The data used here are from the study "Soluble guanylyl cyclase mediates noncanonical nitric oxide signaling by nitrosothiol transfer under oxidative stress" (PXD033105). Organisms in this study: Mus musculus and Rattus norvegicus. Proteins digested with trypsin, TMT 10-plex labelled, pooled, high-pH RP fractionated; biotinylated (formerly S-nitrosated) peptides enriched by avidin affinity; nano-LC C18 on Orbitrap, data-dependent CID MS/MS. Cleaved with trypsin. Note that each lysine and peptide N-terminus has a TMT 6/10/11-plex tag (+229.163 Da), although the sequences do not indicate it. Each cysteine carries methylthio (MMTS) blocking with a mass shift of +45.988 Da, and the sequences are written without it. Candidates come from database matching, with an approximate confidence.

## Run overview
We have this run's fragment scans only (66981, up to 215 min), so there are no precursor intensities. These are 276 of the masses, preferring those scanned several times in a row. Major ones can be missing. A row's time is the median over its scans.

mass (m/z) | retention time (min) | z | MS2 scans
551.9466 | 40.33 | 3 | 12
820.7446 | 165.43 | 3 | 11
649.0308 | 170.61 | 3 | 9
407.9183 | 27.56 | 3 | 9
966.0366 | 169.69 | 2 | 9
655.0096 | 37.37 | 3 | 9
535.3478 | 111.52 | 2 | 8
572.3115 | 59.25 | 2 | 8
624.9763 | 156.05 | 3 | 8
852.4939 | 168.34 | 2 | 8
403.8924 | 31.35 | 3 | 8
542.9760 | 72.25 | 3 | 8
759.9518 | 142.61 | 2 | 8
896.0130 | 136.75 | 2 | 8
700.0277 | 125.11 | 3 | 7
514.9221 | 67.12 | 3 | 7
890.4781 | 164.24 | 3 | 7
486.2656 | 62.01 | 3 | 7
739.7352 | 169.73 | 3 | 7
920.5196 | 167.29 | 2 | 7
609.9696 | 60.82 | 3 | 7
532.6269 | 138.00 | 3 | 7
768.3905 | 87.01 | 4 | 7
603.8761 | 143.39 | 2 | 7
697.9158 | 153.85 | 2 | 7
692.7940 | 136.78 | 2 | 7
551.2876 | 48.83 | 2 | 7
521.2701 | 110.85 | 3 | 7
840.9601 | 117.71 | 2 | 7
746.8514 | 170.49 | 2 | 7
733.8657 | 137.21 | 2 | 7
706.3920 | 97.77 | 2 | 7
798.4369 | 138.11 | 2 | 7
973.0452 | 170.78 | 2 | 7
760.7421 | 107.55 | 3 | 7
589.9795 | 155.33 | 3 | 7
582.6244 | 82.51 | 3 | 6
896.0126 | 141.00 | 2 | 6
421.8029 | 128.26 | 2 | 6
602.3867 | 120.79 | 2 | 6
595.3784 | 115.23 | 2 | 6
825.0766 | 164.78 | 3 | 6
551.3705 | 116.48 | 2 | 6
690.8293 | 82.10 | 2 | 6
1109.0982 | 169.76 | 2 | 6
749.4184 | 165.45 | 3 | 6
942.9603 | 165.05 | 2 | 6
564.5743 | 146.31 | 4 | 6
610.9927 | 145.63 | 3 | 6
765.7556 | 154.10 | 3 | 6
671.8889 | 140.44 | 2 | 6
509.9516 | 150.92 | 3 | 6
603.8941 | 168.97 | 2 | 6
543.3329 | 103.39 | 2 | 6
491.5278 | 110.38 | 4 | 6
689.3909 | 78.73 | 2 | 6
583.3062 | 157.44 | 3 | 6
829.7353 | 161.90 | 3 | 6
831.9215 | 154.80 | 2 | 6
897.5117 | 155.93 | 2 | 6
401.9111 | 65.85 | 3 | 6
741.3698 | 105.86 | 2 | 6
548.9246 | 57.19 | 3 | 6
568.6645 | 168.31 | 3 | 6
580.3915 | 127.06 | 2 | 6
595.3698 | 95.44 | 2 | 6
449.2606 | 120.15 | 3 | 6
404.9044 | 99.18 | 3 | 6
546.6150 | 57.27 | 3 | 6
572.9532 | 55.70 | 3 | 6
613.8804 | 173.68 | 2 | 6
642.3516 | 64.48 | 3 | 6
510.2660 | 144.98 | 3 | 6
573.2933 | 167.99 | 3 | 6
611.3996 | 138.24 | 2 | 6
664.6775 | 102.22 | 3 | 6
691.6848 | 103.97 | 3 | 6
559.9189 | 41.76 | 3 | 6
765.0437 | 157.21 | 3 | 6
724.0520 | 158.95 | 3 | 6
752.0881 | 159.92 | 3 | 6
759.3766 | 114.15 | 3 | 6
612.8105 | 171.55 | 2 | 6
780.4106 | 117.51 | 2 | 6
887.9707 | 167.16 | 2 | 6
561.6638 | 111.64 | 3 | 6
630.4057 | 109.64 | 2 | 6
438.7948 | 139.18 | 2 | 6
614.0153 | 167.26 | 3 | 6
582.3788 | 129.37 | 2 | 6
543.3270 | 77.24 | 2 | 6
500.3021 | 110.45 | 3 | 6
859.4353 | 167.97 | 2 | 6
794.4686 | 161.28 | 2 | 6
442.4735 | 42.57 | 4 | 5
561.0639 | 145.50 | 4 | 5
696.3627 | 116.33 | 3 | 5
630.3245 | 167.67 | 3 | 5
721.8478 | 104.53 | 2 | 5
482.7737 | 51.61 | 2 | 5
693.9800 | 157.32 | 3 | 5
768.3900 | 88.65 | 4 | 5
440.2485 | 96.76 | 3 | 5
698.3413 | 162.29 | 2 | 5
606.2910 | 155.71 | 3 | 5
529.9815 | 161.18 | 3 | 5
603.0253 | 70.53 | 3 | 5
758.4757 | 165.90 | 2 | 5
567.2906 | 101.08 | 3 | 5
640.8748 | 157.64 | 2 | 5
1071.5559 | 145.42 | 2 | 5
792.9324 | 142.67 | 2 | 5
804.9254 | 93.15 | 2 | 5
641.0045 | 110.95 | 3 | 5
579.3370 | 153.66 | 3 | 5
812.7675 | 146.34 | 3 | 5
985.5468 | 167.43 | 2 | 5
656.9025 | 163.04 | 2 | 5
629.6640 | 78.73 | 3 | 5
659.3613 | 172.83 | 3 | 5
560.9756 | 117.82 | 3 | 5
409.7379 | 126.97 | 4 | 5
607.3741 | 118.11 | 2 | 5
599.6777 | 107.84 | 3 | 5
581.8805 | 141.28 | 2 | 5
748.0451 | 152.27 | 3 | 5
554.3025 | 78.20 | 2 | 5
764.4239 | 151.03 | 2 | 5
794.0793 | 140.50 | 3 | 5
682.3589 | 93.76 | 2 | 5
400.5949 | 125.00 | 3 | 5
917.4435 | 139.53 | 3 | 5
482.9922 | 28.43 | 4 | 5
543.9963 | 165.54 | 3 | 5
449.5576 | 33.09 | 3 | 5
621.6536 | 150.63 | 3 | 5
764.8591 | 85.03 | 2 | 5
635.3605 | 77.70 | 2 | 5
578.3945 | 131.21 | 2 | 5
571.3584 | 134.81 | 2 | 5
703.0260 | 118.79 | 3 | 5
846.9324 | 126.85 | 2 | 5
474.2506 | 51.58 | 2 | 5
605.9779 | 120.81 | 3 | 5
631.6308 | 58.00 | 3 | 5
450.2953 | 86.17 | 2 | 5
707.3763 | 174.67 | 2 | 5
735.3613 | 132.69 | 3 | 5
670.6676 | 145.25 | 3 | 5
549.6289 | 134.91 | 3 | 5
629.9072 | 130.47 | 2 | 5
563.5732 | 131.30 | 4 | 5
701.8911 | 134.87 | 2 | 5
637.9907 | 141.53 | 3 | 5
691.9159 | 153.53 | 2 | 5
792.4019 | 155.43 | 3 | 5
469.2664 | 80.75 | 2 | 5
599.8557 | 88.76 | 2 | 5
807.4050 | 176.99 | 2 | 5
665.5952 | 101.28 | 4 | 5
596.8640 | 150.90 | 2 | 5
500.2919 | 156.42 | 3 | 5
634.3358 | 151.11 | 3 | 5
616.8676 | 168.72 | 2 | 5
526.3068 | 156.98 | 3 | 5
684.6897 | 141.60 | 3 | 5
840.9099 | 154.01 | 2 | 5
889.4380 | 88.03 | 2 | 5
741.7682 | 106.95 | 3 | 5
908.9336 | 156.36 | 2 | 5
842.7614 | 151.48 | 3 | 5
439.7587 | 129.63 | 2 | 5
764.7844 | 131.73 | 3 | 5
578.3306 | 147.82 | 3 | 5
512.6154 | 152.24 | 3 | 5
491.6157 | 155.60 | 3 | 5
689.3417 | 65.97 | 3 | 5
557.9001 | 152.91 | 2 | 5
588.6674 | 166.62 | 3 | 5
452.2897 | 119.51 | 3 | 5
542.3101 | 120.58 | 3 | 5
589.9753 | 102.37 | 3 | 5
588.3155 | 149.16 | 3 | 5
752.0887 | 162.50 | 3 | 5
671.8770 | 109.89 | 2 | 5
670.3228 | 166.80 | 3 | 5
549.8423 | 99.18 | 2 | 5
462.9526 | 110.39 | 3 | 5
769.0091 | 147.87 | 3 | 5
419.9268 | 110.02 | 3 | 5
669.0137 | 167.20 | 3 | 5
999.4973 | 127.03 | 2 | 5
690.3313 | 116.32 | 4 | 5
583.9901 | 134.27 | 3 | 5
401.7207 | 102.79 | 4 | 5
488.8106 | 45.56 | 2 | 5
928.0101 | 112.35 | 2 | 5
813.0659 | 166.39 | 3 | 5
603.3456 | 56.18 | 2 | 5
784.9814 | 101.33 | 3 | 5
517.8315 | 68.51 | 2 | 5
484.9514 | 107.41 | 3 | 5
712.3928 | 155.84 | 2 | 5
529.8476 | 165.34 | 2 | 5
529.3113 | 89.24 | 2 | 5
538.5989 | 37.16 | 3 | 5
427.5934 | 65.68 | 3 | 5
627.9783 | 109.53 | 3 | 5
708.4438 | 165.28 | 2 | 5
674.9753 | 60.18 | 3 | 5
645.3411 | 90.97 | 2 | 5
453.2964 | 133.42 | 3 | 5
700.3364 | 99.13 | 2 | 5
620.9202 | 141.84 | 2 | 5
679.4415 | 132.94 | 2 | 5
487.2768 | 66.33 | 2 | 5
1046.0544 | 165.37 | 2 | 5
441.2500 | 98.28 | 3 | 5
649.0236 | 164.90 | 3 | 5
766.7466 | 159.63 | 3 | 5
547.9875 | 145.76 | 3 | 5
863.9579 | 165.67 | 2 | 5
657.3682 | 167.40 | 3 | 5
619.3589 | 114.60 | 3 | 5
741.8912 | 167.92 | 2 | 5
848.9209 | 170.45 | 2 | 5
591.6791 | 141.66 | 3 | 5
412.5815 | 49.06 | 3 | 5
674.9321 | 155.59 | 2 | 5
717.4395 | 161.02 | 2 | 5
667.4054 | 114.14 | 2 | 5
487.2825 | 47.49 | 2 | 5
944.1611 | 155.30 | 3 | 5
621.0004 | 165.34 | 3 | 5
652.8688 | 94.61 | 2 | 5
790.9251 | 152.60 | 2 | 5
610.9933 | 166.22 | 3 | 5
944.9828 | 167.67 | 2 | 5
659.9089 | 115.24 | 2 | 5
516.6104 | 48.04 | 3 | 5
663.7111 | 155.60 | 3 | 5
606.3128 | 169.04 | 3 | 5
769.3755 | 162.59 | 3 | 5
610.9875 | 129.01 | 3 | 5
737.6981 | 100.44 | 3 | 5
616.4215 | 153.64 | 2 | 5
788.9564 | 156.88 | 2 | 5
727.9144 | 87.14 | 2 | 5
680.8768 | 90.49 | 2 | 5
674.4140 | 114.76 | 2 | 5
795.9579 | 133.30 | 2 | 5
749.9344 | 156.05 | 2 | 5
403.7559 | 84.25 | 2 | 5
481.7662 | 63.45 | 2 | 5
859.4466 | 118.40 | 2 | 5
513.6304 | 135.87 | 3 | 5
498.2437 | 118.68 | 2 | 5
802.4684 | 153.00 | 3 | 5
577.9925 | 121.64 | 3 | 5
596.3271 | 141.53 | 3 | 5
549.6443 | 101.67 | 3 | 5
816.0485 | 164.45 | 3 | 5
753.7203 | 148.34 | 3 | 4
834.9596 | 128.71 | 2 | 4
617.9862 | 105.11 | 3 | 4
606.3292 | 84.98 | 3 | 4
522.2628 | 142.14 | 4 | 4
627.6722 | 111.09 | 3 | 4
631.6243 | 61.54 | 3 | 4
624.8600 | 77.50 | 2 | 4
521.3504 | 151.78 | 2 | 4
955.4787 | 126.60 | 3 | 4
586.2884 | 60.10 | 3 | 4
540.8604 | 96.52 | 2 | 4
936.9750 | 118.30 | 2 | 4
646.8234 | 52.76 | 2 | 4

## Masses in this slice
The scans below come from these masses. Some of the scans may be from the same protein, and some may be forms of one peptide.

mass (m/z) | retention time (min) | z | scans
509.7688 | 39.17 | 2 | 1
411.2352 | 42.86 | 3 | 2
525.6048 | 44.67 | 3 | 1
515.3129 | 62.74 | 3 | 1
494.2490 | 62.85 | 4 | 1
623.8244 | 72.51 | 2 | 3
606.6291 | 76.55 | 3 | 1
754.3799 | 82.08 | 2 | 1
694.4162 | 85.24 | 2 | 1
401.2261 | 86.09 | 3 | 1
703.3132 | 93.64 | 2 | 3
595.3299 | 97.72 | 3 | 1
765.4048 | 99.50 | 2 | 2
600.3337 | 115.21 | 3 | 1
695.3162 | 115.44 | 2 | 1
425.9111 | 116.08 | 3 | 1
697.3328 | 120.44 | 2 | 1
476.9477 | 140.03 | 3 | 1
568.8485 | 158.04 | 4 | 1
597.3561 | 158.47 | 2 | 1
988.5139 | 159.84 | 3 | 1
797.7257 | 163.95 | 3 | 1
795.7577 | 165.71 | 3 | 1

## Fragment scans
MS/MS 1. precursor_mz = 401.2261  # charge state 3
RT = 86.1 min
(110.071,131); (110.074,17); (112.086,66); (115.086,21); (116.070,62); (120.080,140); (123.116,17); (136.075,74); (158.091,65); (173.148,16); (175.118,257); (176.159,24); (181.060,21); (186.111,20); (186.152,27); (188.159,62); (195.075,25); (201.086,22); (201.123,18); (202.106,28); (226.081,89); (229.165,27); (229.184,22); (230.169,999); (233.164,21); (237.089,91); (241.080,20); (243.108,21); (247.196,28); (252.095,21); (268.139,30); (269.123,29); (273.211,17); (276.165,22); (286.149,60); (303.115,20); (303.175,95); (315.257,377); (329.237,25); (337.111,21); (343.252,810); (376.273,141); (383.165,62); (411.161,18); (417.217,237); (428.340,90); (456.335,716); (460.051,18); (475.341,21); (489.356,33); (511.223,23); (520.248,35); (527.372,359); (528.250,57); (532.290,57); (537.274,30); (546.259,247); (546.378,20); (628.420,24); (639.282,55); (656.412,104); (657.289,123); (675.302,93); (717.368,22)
Ranked matches: {"LLAEENQR": "99%"}
From: Plectin (Plec, P30427, Rattus norvegicus)
Peak assignments: {"cleaved tag": 230.169, "b1": 343.252, "b2": 456.335, "a1": 315.257, "b3": 527.372, "y1": 175.118, "y4": 546.259, "y3": 417.217, "y5-H2O": 657.289, "b4": 656.412, "y2": 303.175, "y5": 675.302, "a2": 428.340, "R-NH3 immonium": 112.086, "y1-NH3": 158.091, "y2-NH3": 286.149, "y4-H2O": 528.250, "a4": 628.420, "int AE": 201.086, "int NQ": 243.108}

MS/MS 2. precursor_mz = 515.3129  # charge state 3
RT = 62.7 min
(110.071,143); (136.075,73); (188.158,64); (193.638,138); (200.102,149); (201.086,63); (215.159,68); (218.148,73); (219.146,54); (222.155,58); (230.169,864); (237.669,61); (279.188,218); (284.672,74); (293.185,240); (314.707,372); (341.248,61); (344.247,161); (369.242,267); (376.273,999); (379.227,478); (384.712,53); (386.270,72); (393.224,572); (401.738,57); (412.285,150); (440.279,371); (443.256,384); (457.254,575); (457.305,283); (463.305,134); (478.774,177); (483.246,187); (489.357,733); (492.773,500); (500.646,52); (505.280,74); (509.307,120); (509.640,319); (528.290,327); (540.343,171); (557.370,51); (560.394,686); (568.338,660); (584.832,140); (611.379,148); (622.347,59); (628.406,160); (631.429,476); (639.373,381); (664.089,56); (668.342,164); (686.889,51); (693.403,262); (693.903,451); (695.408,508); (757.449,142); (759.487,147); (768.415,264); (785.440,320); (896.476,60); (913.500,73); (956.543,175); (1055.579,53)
Ranked matches: {"RAQAEQAALK": "99%"}
From: Plectin (Plec, P30427, Rattus norvegicus)
Peak assignments: {"y1": 376.273, "cleaved tag": 230.169, "y2": 489.357, "y3": 560.394, "b3-NH3": 568.338, "b6++": 457.254, "b5++": 393.224, "b7++": 492.773, "y4": 631.429, "b4-NH3": 639.373, "b2-NH3": 440.279, "b8++": 528.290, "b5": 785.440, "prec-NH3+++": 509.640, "b2": 457.305, "b5-NH3": 768.415, "b3++": 293.185, "int AQ": 200.102, "y5": 759.487, "a5": 757.449, "b9++": 584.832, "b1++": 193.638, "prec-H2O+++": 509.307, "b3-NH3++": 284.672, "b6": 913.500, "b1": 386.270, "int AE": 201.086, "b6-NH3": 896.476, "b5-NH3++": 384.712, "b8": 1055.579, "a3": 557.370}

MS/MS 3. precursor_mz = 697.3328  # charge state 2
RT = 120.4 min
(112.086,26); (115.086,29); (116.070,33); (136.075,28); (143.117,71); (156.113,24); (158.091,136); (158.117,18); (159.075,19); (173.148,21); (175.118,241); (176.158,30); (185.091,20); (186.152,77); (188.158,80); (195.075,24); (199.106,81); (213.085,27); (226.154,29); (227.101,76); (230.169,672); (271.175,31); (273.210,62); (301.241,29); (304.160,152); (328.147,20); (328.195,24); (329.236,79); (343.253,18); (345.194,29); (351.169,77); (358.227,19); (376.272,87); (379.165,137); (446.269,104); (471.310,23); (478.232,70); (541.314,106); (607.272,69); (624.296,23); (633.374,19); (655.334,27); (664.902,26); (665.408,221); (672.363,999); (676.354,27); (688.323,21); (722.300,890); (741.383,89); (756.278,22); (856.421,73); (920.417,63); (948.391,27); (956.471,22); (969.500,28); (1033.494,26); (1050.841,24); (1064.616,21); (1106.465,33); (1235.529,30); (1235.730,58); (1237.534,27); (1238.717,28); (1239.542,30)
Ranked matches: {"CVEDPETGLR": "99%"}
From: Plectin (Plec, P30427, Rattus norvegicus)
Peak assignments: {"y6": 672.363, "b4": 722.300, "cleaved tag": 230.169, "y1": 175.118, "b1": 379.165, "y1-NH3": 158.091, "y4": 446.269, "int PE-CO": 199.106, "a1": 351.169, "int PE": 227.101, "b2": 478.232, "b3": 607.272, "b8": 1106.465, "y2-NH3": 271.175, "b6": 948.391, "y6-NH3": 655.334, "int DP": 213.085, "R-NH3 immonium": 112.086, "y3-NH3": 328.195, "prec-H2O++": 688.323, "int DP-CO": 185.091, "int PET": 328.147, "int TG": 159.075}

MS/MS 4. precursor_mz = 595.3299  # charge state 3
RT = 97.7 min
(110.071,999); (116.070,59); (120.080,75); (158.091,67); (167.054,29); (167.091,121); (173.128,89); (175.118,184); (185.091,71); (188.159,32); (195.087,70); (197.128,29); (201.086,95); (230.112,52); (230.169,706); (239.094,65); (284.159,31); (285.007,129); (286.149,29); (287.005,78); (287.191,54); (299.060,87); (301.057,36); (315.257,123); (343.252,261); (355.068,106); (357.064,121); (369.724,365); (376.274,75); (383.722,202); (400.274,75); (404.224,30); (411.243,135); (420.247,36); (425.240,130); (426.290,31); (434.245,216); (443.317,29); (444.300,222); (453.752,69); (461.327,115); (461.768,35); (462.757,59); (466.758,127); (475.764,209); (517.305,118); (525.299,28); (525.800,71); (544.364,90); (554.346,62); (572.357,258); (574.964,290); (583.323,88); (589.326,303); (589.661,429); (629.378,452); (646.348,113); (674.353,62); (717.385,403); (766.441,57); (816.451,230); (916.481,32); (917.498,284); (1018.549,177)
Ranked matches: {"LTQGHTTVAELTQR": "99%"}
From: Plectin (Plec, P30427, Rattus norvegicus)
Peak assignments: {"H immonium": 110.071, "cleaved tag": 230.169, "b4": 629.378, "prec-H2O+++ isotope": 589.661, "y6": 717.385, "prec-H2O+++": 589.326, "y8": 917.498, "b1": 343.252, "b3": 572.357, "y7": 816.451, "b2": 444.300, "b6++": 434.245, "b7-H2O++": 475.764, "b5++": 383.722, "y1": 175.118, "y9": 1018.549, "b6-H2O++": 425.240, "a1": 315.257, "int GH-CO": 167.091, "y4": 517.305, "y5": 646.348, "int AE": 201.086, "a3": 544.364, "int GH": 195.087, "y1-NH3": 158.091, "b3-H2O": 554.346, "b5": 766.441, "int TQ": 230.112, "b2-H2O": 426.290, "y3": 404.224, "y2-NH3": 286.149, "b8-H2O++": 525.299}

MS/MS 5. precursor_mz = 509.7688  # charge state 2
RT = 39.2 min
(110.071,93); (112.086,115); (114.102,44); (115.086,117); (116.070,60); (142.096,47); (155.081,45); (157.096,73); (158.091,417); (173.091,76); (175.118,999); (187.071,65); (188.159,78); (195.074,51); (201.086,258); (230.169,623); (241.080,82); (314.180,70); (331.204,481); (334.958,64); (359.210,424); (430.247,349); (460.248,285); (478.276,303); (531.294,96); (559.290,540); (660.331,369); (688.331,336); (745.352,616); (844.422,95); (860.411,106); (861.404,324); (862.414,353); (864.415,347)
Ranked matches: {"EAEEGVR": "99%"}
From: Plectin (Plec, P30427, Rattus norvegicus)
Peak assignments: {"y1": 175.118, "cleaved tag": 230.169, "b5": 745.352, "b3": 559.290, "y3": 331.204, "b1": 359.210, "y1-NH3": 158.091, "y6": 660.331, "b2": 430.247, "b4": 688.331, "y4": 460.248, "int AE": 201.086, "R-NH3 immonium": 112.086, "a3": 531.294, "b6": 844.422, "int AE-CO": 173.091, "int GV": 157.096, "y3-NH3": 314.180, "int EG": 187.071}

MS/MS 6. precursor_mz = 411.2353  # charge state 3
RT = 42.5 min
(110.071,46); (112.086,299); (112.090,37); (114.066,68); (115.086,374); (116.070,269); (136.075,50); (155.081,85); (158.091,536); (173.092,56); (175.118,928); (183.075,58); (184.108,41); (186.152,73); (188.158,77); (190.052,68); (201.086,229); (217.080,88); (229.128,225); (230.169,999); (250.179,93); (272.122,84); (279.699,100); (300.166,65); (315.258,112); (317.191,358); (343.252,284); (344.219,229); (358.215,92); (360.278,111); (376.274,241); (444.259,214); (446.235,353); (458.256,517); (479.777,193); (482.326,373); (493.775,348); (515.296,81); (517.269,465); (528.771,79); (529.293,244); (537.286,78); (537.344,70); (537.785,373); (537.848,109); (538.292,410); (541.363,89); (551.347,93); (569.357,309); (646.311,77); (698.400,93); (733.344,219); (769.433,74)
Ranked matches: {"LRSEAEAAR": "99%"}
From: Plectin (Plec, P30427, Rattus norvegicus)
Peak assignments: {"cleaved tag": 230.169, "y1": 175.118, "y1-NH3": 158.091, "b6++": 458.256, "y5": 517.269, "b2-NH3": 482.326, "y3": 317.191, "y4": 446.235, "b7++": 493.775, "b3-NH3": 569.357, "R-NH3 immonium": 112.086, "b1": 343.252, "b8++": 529.293, "int EA": 201.086, "y2-NH3": 229.128, "y7": 733.344, "a1": 315.258, "b4-NH3": 698.400, "b2++": 250.179, "b4++": 358.215, "int SE": 217.080, "int AEA": 272.122, "y6": 646.311, "b5-NH3": 769.433, "y3-NH3": 300.166, "int EA-H2O": 183.075, "int EA-CO": 173.092}

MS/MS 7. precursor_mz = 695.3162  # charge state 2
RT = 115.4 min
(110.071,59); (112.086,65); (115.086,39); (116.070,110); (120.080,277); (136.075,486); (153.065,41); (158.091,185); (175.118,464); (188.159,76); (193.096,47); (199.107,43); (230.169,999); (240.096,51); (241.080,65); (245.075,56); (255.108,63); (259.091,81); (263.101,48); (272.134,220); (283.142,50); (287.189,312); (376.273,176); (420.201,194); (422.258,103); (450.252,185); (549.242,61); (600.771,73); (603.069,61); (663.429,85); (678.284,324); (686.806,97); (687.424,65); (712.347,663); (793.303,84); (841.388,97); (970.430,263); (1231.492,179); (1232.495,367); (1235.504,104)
Ranked matches: {"GYFDEEMNR": "99%"}
From: Plectin (Plec, P30427, Rattus norvegicus)
Peak assignments: {"cleaved tag": 230.169, "b4": 712.347, "Y immonium": 136.075, "y1": 175.118, "y5": 678.284, "b1": 287.189, "F immonium": 120.080, "b6": 970.430, "y2-NH3": 272.134, "y3": 420.201, "y1-NH3": 158.091, "b2": 450.252, "a2": 422.258, "b5": 841.388, "prec-NH3++": 686.806, "y6": 793.303, "int EE": 259.091, "int EE-H2O": 241.080, "R-NH3 immonium": 112.086, "y4": 549.242, "int DE": 245.075, "int FD": 263.101}

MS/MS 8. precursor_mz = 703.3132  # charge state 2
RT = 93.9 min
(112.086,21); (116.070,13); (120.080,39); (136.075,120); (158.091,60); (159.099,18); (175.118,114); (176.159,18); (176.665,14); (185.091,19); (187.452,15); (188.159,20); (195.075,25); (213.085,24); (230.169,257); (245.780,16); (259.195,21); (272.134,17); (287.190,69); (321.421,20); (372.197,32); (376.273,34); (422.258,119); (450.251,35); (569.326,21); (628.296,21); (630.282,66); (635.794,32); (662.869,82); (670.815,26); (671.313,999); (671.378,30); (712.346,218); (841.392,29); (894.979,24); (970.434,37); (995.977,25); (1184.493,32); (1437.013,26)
Relative to scan 7, the neutral mass is about 15.99 Da heavier. Shared peaks include that scan's b1, b2, b4, b5, b6 and y1.
Ranked matches: {"GYFDEEM[+15.9949]NR": "99%"}
From: Plectin (Plec, P30427, Rattus norvegicus)
Peak assignments: {"prec-CH4SO++": 671.313, "cleaved tag": 230.169, "b4": 712.346, "Y immonium": 136.075, "a2": 422.258, "y1": 175.118, "b1": 287.190, "y5-CH4SO": 630.282, "y1-NH3": 158.091, "F immonium": 120.080, "b6": 970.434, "b2": 450.251, "y3-CH4SO": 372.197, "b5": 841.392, "R-NH3 immonium": 112.086, "a3": 569.326, "a1": 259.195, "y2-NH3": 272.134}

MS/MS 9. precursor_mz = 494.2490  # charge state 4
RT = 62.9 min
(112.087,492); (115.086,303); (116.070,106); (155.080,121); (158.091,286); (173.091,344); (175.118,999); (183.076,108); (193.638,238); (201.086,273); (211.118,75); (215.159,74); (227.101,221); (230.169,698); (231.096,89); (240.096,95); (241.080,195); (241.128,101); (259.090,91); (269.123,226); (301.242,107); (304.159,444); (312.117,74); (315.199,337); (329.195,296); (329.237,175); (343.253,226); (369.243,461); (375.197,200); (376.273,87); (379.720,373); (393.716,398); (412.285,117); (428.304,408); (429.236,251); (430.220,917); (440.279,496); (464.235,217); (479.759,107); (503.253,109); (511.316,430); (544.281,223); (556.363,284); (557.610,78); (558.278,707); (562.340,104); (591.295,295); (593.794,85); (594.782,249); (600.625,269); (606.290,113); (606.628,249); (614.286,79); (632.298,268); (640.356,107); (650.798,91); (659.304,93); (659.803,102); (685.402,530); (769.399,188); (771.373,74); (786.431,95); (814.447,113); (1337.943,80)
Ranked matches: {"RAAEEAEEAREQAER": "99%"}
From: Plectin (Plec, P30427, Rattus norvegicus)
Peak assignments: {"y1": 175.118, "y7++": 430.220, "b8++": 558.278, "cleaved tag": 230.169, "b2-NH3": 440.279, "R-NH3 immonium": 112.087, "y2": 304.159, "b3-NH3": 511.316, "b5++": 393.716, "int AE-CO": 173.091, "b4++": 329.195, "y1-NH3": 158.091, "int AE": 201.086, "b14+++": 600.625, "y5": 632.298, "b6++": 429.236, "y10++": 594.782, "b1++": 193.638, "y3": 375.197, "int EE-H2O": 241.080, "b5-NH3": 769.399, "y4": 503.253, "int AE-H2O": 183.076, "b4-NH3": 640.356, "y11++ isotope": 659.803, "b5": 786.431, "y11++": 659.304, "int EE": 259.090, "int EE-CO": 231.096, "b9++": 593.794, "y5-H2O": 614.286, "b13+++": 557.610, "y6-NH3": 771.373}

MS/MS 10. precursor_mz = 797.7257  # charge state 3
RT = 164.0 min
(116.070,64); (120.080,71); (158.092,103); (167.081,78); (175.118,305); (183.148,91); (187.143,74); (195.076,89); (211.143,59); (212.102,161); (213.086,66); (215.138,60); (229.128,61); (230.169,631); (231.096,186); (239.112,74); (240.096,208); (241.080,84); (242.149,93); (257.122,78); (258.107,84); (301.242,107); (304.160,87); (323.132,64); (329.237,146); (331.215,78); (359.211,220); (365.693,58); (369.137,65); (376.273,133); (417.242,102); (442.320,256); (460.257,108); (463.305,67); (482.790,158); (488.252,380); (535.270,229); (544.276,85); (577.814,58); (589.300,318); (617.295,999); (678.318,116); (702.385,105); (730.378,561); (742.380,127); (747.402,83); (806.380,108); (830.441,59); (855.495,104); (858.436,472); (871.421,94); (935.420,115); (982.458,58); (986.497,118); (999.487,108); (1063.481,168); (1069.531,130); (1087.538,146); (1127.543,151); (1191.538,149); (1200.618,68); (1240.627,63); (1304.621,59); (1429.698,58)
Ranked matches: {"EEELQQTLQQEQNM[+15.9949]LER": "99%"}
From: Plectin (Plec, P30427, Rattus norvegicus)
Peak assignments: {"b3": 617.295, "cleaved tag": 230.169, "b4": 730.378, "b5": 858.436, "b2": 488.252, "a3": 589.300, "y1": 175.118, "b1": 359.211, "int QE-H2O": 240.096, "y8": 1063.481, "y9-CH4SO": 1127.543, "y9": 1191.538, "b7": 1087.538, "b7-H2O": 1069.531, "y6-CH4SO": 742.380, "b6": 986.497, "y5": 678.318, "y7": 935.420, "y6": 806.380, "y8-CH4SO": 999.487, "a2": 460.257, "a4": 702.385, "y1-NH3": 158.092, "y3": 417.242, "y7-CH4SO": 871.421, "int LQ": 242.149, "y2": 304.160, "int QE": 258.107, "a1": 331.215, "int QQ": 257.122, "int TL-CO": 187.143, "b8": 1200.618, "y10-CH4SO": 1240.627, "int QQ-CO": 229.128, "int TL": 215.138, "y10": 1304.621, "a5": 830.441}

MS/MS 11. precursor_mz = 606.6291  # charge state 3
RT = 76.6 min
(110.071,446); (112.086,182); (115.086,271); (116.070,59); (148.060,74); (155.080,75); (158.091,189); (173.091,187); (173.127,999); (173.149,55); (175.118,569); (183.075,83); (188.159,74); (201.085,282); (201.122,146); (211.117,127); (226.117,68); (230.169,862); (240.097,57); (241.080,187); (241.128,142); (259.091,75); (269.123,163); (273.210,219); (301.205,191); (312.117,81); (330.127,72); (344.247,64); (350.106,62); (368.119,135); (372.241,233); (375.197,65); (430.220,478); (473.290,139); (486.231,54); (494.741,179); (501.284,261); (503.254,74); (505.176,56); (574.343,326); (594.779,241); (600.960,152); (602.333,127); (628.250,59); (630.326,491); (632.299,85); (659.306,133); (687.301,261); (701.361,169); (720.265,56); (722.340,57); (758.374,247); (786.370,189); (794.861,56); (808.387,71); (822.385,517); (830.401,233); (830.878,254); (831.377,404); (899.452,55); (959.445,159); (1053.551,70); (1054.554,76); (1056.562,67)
Relative to scan 9, the neutral mass is about 156.10 Da lighter. The peaks in common include that scan's y1, y3, y4, y5, y7++, y10++ and y11++. Shifted by that mass: scan 9's b5 to 630.326 (b4 here).
Ranked matches: {"AAEEAEEAREQAER": "99%"}
From: Plectin (Plec, P30427, Rattus norvegicus)
Peak assignments: {"cleaved tag": 230.169, "y1": 175.118, "b13++": 822.385, "b4": 630.326, "y7++": 430.220, "int AE": 201.085, "b3": 501.284, "y10++": 594.779, "b2": 372.241, "b6": 830.401, "a1": 273.210, "b1": 301.205, "y1-NH3": 158.091, "int EE-H2O": 241.080, "int AE-CO": 173.091, "R-NH3 immonium": 112.086, "y8++": 494.741, "b5": 701.361, "b7": 959.445, "a3": 473.290, "y11++": 659.306, "a4": 602.333, "y5": 632.299, "int AE-H2O": 183.075, "int AEE-H2O": 312.117, "int EE": 259.091, "y4": 503.254, "int AEE": 330.127, "y3": 375.197, "a2": 344.247, "b11++": 722.340, "y4-NH3": 486.231}

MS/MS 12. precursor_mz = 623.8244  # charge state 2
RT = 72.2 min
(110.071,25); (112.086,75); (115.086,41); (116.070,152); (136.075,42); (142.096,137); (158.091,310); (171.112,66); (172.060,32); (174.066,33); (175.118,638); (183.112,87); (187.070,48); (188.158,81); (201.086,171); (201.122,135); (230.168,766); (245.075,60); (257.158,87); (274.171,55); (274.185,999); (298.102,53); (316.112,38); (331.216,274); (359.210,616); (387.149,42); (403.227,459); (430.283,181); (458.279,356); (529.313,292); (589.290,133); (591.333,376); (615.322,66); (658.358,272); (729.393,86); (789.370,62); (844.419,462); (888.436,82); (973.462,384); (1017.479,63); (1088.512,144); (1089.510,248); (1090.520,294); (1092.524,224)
Ranked matches: {"EVAEADEVR": "99%"}
From: Plectin (Plec, P30427, Rattus norvegicus)
Peak assignments: {"y2": 274.185, "cleaved tag": 230.168, "y1": 175.118, "b1": 359.210, "b6": 844.419, "y3": 403.227, "b7": 973.462, "b2": 458.279, "y1-NH3": 158.091, "b3": 529.313, "a1": 331.216, "b4": 658.358, "a2": 430.283, "int AE": 201.086, "y5": 589.290, "y2-NH3": 257.158, "b5": 729.393, "y8": 888.436, "R-NH3 immonium": 112.086, "int VA": 171.112, "y7": 789.370, "int DE": 245.075, "int EAD-H2O": 298.102, "int AD": 187.070, "int AEAD": 387.149, "int EAD": 316.112}

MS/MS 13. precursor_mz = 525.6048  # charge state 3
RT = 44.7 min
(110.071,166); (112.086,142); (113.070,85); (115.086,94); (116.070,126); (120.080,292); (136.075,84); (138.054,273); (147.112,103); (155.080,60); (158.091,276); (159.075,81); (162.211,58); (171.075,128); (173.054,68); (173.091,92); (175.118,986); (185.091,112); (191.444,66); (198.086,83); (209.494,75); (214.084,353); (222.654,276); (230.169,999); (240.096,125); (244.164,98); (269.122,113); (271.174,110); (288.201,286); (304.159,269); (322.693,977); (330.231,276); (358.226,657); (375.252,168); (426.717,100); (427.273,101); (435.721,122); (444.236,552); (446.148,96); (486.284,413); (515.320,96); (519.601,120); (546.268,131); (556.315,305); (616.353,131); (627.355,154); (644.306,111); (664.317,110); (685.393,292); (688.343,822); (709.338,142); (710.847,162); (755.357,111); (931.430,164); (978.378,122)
Ranked matches: {"QQSDQDAERLR": "99%"}
From: Plectin (Plec, P30427, Rattus norvegicus)
Peak assignments: {"cleaved tag": 230.169, "y1": 175.118, "y5++": 322.693, "b4": 688.343, "b1": 358.226, "y7++": 444.236, "b2": 486.284, "y4-NH3": 556.315, "y2": 288.201, "y3++": 222.654, "a1": 330.231, "y1-NH3": 158.091, "b6": 931.430, "y5-NH3": 627.355, "R-NH3 immonium": 112.086, "y7-NH3++": 435.721, "prec-H2O+++": 519.601, "b9++": 644.306, "y2-NH3": 271.174, "y3-NH3": 427.273, "int SDQD": 446.148}

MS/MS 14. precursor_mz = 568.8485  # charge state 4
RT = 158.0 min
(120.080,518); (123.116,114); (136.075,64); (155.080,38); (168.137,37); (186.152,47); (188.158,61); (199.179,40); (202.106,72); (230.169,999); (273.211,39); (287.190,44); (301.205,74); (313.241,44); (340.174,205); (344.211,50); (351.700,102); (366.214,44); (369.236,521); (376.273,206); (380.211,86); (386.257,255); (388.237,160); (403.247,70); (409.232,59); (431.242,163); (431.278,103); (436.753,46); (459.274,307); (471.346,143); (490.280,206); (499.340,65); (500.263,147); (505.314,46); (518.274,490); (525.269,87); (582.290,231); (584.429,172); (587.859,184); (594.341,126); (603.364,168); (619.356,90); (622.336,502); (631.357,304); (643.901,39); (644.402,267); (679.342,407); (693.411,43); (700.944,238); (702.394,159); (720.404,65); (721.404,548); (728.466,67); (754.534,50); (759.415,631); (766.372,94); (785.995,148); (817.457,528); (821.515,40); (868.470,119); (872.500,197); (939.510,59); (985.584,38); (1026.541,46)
Ranked matches: {"GGSSIAGLLLKPTNEK": "99%"}
From: Plectin (Plec, P30427, Rattus norvegicus)
Peak assignments: {"cleaved tag": 230.169, "b7": 759.415, "y5": 817.457, "b4": 518.274, "b5": 631.357, "y7++": 644.402, "y8++": 700.944, "a4": 490.280, "y1": 376.273, "b8": 872.500, "y6++": 587.859, "int LLK": 584.429, "a5": 603.364, "b3": 431.242, "b6": 702.394, "y10++": 785.995, "b4-H2O": 500.263, "y4-H2O++": 351.700, "y3": 619.356, "a3": 403.247, "b11++": 728.466, "y4": 720.404, "y5++": 409.232, "b2": 344.211, "y2": 505.314, "b1": 287.190, "y11++": 821.515, "b9": 985.584}

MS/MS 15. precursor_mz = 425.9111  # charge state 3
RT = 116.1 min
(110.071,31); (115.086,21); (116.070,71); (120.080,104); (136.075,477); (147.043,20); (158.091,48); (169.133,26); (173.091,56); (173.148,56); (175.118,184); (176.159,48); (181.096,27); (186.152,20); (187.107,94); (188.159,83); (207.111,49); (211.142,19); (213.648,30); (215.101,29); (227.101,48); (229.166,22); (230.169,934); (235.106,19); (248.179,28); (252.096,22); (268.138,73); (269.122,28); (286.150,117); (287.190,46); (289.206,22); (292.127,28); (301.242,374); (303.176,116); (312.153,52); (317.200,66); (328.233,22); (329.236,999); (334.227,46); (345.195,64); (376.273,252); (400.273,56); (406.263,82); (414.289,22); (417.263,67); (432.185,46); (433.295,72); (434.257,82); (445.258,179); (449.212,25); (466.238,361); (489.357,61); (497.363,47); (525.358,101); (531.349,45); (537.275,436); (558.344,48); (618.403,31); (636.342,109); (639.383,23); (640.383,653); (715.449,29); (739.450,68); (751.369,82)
Ranked matches: {"VPVDVAYQR": "99%"}
From: Plectin (Plec, P30427, Rattus norvegicus) (or a close relative)
Peak assignments: {"b1": 329.236, "cleaved tag": 230.169, "b4": 640.383, "Y immonium": 136.075, "y4": 537.275, "a1": 301.242, "y3": 466.238, "y1": 175.118, "y2-NH3": 286.150, "y2": 303.176, "y5": 636.342, "b3": 525.358, "int VD-CO": 187.107, "y6": 751.369, "b5": 739.450, "int PVD": 312.153, "int AY-CO": 207.111, "y1-NH3": 158.091, "a3": 497.363, "int VD": 215.101, "int YQ": 292.127, "y3-NH3": 449.212, "int AY": 235.106}

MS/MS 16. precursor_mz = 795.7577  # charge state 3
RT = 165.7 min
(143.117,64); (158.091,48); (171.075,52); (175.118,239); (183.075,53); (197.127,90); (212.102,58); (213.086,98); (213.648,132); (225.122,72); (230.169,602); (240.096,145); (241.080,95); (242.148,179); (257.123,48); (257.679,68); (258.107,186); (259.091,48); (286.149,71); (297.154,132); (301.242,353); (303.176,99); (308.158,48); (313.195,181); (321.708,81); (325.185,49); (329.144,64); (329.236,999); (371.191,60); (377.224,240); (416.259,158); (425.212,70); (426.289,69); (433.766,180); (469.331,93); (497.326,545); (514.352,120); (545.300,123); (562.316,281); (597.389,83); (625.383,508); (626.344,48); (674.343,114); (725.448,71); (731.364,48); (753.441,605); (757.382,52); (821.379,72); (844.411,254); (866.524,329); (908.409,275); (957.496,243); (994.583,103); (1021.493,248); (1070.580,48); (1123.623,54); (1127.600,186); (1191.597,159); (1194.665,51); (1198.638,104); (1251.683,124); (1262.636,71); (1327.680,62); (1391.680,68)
Ranked matches: {"VPAQQLQEAGILSM[+15.9949]EELQR": "99%"}
From: Plectin (Plec, P30427, Rattus norvegicus)
Peak assignments: {"b1": 329.236, "b5": 753.441, "cleaved tag": 230.169, "b3": 497.326, "b4": 625.383, "a1": 301.242, "b6": 866.524, "y7": 908.409, "y7-CH4SO": 844.411, "y8": 1021.493, "y8-CH4SO": 957.496, "y1": 175.118, "y10-CH4SO": 1127.600, "int QE": 258.107, "int QL": 242.148, "y10": 1191.597, "y3": 416.259, "int QE-H2O": 240.096, "int PAQ": 297.154, "b10": 1251.683, "y4": 545.300, "y5": 674.343, "y11-CH4SO": 1198.638, "b7": 994.583, "y2": 303.176, "int EE-H2O": 241.080, "a3": 469.331, "a4": 597.389, "y6": 821.379, "a5": 725.448, "y2-NH3": 286.149, "y11": 1262.636, "int PAQQ": 425.212, "b2": 426.289, "y12": 1391.680, "int QEA": 329.144, "y12-CH4SO": 1327.680, "int LQE": 371.191, "b8": 1123.623, "y6-CH4SO": 757.382, "b9": 1194.665, "y9-CH4SO": 1070.580, "y1-NH3": 158.091, "int QQ": 257.123, "int EE": 259.091}

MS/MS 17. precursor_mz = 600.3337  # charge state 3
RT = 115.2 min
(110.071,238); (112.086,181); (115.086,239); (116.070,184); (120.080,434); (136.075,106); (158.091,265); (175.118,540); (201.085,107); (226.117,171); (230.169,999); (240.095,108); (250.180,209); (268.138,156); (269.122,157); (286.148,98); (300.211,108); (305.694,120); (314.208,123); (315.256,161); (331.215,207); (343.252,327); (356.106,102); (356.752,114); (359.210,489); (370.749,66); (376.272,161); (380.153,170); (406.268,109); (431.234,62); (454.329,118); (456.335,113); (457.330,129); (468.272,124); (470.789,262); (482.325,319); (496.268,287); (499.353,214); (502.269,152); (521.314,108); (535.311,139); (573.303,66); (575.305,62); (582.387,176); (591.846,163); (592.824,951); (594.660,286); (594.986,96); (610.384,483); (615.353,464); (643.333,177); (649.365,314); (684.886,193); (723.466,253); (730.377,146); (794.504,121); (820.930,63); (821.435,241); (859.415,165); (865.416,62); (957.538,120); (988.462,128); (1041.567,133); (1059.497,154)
Ranked matches: {"LRQLAEEDLAQQR": "99%"}
From: Plectin (Plec, P30427, Rattus norvegicus)
Peak assignments: {"cleaved tag": 230.169, "b8++": 592.824, "y1": 175.118, "b3-NH3": 610.384, "y5": 615.353, "b1": 343.252, "b2-NH3": 482.325, "b9++": 649.365, "prec-NH3+++": 594.660, "y1-NH3": 158.091, "b6++": 470.789, "b4-NH3": 723.466, "b2": 499.353, "b2++": 250.180, "b10++": 684.886, "R-NH3 immonium": 112.086, "y7": 859.415, "a1": 315.256, "y9": 1059.497, "y4": 502.269, "y6": 730.377, "b7++": 535.311, "y8": 988.462, "b3++": 314.208, "b5-NH3": 794.504, "b3-NH3++": 305.694, "b5++": 406.268, "int AE": 201.085, "y2-NH3": 286.148, "b4++": 370.749, "y3": 431.234}

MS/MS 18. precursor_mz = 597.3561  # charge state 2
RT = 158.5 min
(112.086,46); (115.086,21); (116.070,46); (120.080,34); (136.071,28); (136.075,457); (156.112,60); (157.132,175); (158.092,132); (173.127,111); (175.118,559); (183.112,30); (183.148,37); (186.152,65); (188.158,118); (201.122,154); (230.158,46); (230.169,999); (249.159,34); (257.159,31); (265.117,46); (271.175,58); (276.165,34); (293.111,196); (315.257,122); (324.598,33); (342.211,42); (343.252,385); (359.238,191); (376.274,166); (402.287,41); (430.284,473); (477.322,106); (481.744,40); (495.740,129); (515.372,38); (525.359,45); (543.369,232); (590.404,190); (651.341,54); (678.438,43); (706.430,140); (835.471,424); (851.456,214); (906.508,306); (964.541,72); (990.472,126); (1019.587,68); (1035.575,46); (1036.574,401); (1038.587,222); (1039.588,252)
Ranked matches: {"LSIYEALR": "99%"}
From: Plectin (Plec, P30427, Rattus norvegicus)
Peak assignments: {"cleaved tag": 230.169, "y1": 175.118, "b2": 430.284, "Y immonium": 136.075, "b5": 835.471, "b1": 343.252, "b6": 906.508, "b3": 543.369, "y7": 851.456, "int YE": 293.111, "y3": 359.238, "int SI": 201.122, "b4": 706.430, "y1-NH3": 158.092, "a1": 315.257, "int SI-CO": 173.127, "b7": 1019.587, "y2-NH3": 271.175, "y5": 651.341, "int YE-CO": 265.117, "R-NH3 immonium": 112.086, "b3-H2O": 525.359, "a4": 678.438, "y3-NH3": 342.211, "a2": 402.287, "a3": 515.372, "int SI-H2O": 183.112}

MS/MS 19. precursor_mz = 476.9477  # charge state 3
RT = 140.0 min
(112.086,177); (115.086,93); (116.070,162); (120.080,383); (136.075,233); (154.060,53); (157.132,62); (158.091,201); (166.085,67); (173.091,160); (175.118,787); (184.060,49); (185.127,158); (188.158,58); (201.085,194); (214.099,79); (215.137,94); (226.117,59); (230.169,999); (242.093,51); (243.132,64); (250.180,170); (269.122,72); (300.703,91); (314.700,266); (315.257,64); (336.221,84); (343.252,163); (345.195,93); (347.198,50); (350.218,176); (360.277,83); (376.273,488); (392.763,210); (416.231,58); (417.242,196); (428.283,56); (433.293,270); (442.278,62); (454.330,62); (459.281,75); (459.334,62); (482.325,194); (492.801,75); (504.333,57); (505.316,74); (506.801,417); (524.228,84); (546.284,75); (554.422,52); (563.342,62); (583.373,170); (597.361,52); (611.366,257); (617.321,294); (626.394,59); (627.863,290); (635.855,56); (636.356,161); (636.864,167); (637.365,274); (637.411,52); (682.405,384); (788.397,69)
Ranked matches: {"LREAIAELER": "99%"}
From: Plectin (Plec, P30427, Rattus norvegicus)
Peak assignments: {"cleaved tag": 230.169, "y1": 175.118, "b7++": 506.801, "b4-NH3": 682.405, "y5": 617.321, "b9++": 627.863, "b3++": 314.700, "b3-NH3": 611.366, "y1-NH3": 158.091, "y3": 417.242, "b2-NH3": 482.325, "R-NH3 immonium": 112.086, "b4++": 350.218, "b2++": 250.180, "b1": 343.252, "y4": 546.284, "a1": 315.257, "b6++": 442.278, "b8++": 563.342}

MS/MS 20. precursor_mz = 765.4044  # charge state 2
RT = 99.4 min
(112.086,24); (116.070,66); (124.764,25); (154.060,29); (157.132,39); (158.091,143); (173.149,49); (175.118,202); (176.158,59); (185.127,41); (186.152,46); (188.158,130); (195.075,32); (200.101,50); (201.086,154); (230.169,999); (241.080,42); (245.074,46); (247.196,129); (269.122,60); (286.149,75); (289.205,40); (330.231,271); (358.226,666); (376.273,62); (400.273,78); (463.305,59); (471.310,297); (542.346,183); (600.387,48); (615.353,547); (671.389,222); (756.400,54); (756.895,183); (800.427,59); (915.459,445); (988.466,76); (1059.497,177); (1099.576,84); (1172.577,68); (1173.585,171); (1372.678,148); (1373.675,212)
Relative to scan 17, the neutral mass is about 269.19 Da lighter. Shared peaks include scan 17's y1, y5, y8 and y9.
Ranked matches: {"QLAEEDLAQQR": "99%"}
From: Plectin (Plec, P30427, Rattus norvegicus)
Peak assignments: {"cleaved tag": 230.169, "b1": 358.226, "y5": 615.353, "b6": 915.459, "b2": 471.310, "a1": 330.231, "b4": 671.389, "y1": 175.118, "prec-NH3++": 756.895, "b3": 542.346, "y9": 1059.497, "int AE": 201.086, "y1-NH3": 158.091, "b8": 1099.576, "y8": 988.466, "y2-NH3": 286.149, "y10": 1172.577, "b5": 800.427, "prec-H2O++": 756.400, "int AQ": 200.101, "int ED": 245.074, "int LA": 185.127, "int LA-CO": 157.132, "R-NH3 immonium": 112.086}

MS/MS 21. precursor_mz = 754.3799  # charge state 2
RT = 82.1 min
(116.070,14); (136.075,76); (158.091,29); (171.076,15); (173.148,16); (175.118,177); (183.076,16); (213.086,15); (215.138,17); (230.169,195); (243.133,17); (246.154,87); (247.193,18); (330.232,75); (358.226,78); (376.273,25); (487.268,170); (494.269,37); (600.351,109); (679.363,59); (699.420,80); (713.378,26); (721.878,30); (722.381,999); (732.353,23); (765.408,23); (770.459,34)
Ranked matches: {"QELVASM[+15.9949]EEAR": "99%"}
From: Plectin (Plec, P30427, Rattus norvegicus)
Peak assignments: {"prec-CH4SO++": 722.381, "cleaved tag": 230.169, "y1": 175.118, "b2": 487.268, "b3": 600.351, "y2": 246.154, "b4": 699.420, "b1": 358.226, "a1": 330.232, "b5": 770.459, "y1-NH3": 158.091}

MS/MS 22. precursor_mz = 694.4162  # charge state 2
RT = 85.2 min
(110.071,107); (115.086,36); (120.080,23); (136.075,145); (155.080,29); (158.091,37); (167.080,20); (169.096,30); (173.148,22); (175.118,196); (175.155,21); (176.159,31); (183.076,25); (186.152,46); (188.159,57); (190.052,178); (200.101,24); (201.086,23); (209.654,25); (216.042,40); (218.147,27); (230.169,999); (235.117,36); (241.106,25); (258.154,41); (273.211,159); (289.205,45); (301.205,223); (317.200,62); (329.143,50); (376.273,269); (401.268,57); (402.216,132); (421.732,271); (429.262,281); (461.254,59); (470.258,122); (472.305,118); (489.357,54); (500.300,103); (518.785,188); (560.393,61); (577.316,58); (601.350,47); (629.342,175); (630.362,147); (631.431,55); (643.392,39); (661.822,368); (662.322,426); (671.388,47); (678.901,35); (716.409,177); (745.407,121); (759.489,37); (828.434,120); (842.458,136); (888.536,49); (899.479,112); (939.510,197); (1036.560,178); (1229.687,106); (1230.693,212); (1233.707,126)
Relative to scan 2, the neutral mass is about 156.10 Da lighter. Recurring here: scan 2's y1, y2, y3, y4 and y5. Shifted by that mass: scan 2's b2 to 301.205 (b1 here), b5 to 629.342 (b4 here), b8 to 899.479 (b7 here).
Ranked matches: {"AQAEQAALK": "99%"}
From: Plectin (Plec, P30427, Rattus norvegicus)
Peak assignments: {"cleaved tag": 230.169, "b2": 429.262, "y1": 376.273, "b1": 301.205, "b4": 629.342, "a1": 273.211, "b6": 828.434, "a3": 472.305, "b7": 899.479, "b3": 500.300, "y3": 560.393, "a2": 401.268, "y4": 631.431, "y2": 489.357, "int QAE": 329.143, "y6": 888.536, "a4": 601.350, "y5": 759.489}

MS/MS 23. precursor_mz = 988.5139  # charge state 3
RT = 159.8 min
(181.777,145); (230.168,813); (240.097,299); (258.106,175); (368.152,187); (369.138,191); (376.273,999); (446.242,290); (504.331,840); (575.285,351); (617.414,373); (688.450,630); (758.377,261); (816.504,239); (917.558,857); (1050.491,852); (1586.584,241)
Ranked matches: {"SEEM[+15.9949]QTVQQEQILQETQALQK": "90%"}
From: Plectin (Plec, P30427, Rattus norvegicus)
Peak assignments: {"y1": 376.273, "y6": 917.558, "b7": 1050.491, "y2": 504.331, "cleaved tag": 230.168, "y4": 688.450, "y3": 617.414, "b3": 575.285, "int QE-H2O": 240.097, "b2": 446.242, "y5": 816.504, "int QE": 258.106}

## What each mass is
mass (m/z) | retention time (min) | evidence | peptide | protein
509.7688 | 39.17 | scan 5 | EAEEGVR | Plec
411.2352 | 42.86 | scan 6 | LRSEAEAAR | Plec
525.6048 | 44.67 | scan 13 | QQSDQDAERLR | Plec
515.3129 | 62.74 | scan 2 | RAQAEQAALK | Plec
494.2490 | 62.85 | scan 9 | RAAEEAEEAREQAER | Plec
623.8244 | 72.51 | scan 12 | EVAEADEVR | Plec
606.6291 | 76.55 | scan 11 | AAEEAEEAREQAER | Plec
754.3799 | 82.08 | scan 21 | QELVASM[+15.9949]EEAR | Plec
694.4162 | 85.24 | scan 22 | AQAEQAALK | Plec
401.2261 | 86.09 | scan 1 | LLAEENQR | Plec
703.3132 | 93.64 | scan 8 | GYFDEEM[+15.9949]NR | Plec
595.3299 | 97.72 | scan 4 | LTQGHTTVAELTQR | Plec
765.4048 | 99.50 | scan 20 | QLAEEDLAQQR | Plec
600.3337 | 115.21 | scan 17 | LRQLAEEDLAQQR | Plec
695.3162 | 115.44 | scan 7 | GYFDEEMNR | Plec
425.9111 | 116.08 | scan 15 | VPVDVAYQR | Plec (or a close relative)
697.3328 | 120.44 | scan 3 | CVEDPETGLR | Plec
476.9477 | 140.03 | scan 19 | LREAIAELER | Plec
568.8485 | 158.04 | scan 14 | GGSSIAGLLLKPTNEK | Plec
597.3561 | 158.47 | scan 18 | LSIYEALR | Plec
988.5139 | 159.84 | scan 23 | SEEM[+15.9949]QTVQQEQILQETQALQK | Plec
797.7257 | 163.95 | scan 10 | EEELQQTLQQEQNM[+15.9949]LER | Plec
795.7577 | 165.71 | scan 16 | VPAQQLQEAGILSM[+15.9949]EELQR | Plec

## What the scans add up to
- Scans 1, 2, 3, 4, 5, 6, 7, 8, 9, 10, 11, 12, 13, 14, 15, 16, 17, 18, 19, 20, 21, 22 and 23: 22 peptides of Plectin (Plec, P30427, Rattus norvegicus). These scans cover residues 2202-2242, 2289-2298, 2433-2445, 2579-2597, 2613-2633, 2686-2696, 2701-2707, 2726-2733, 2793-2825, 2834-2849, 2964-2981, 3011-3020, 3149-3157 and 3178-3185 of its 4687 residues. 1 of the peptides could also come from a close relative.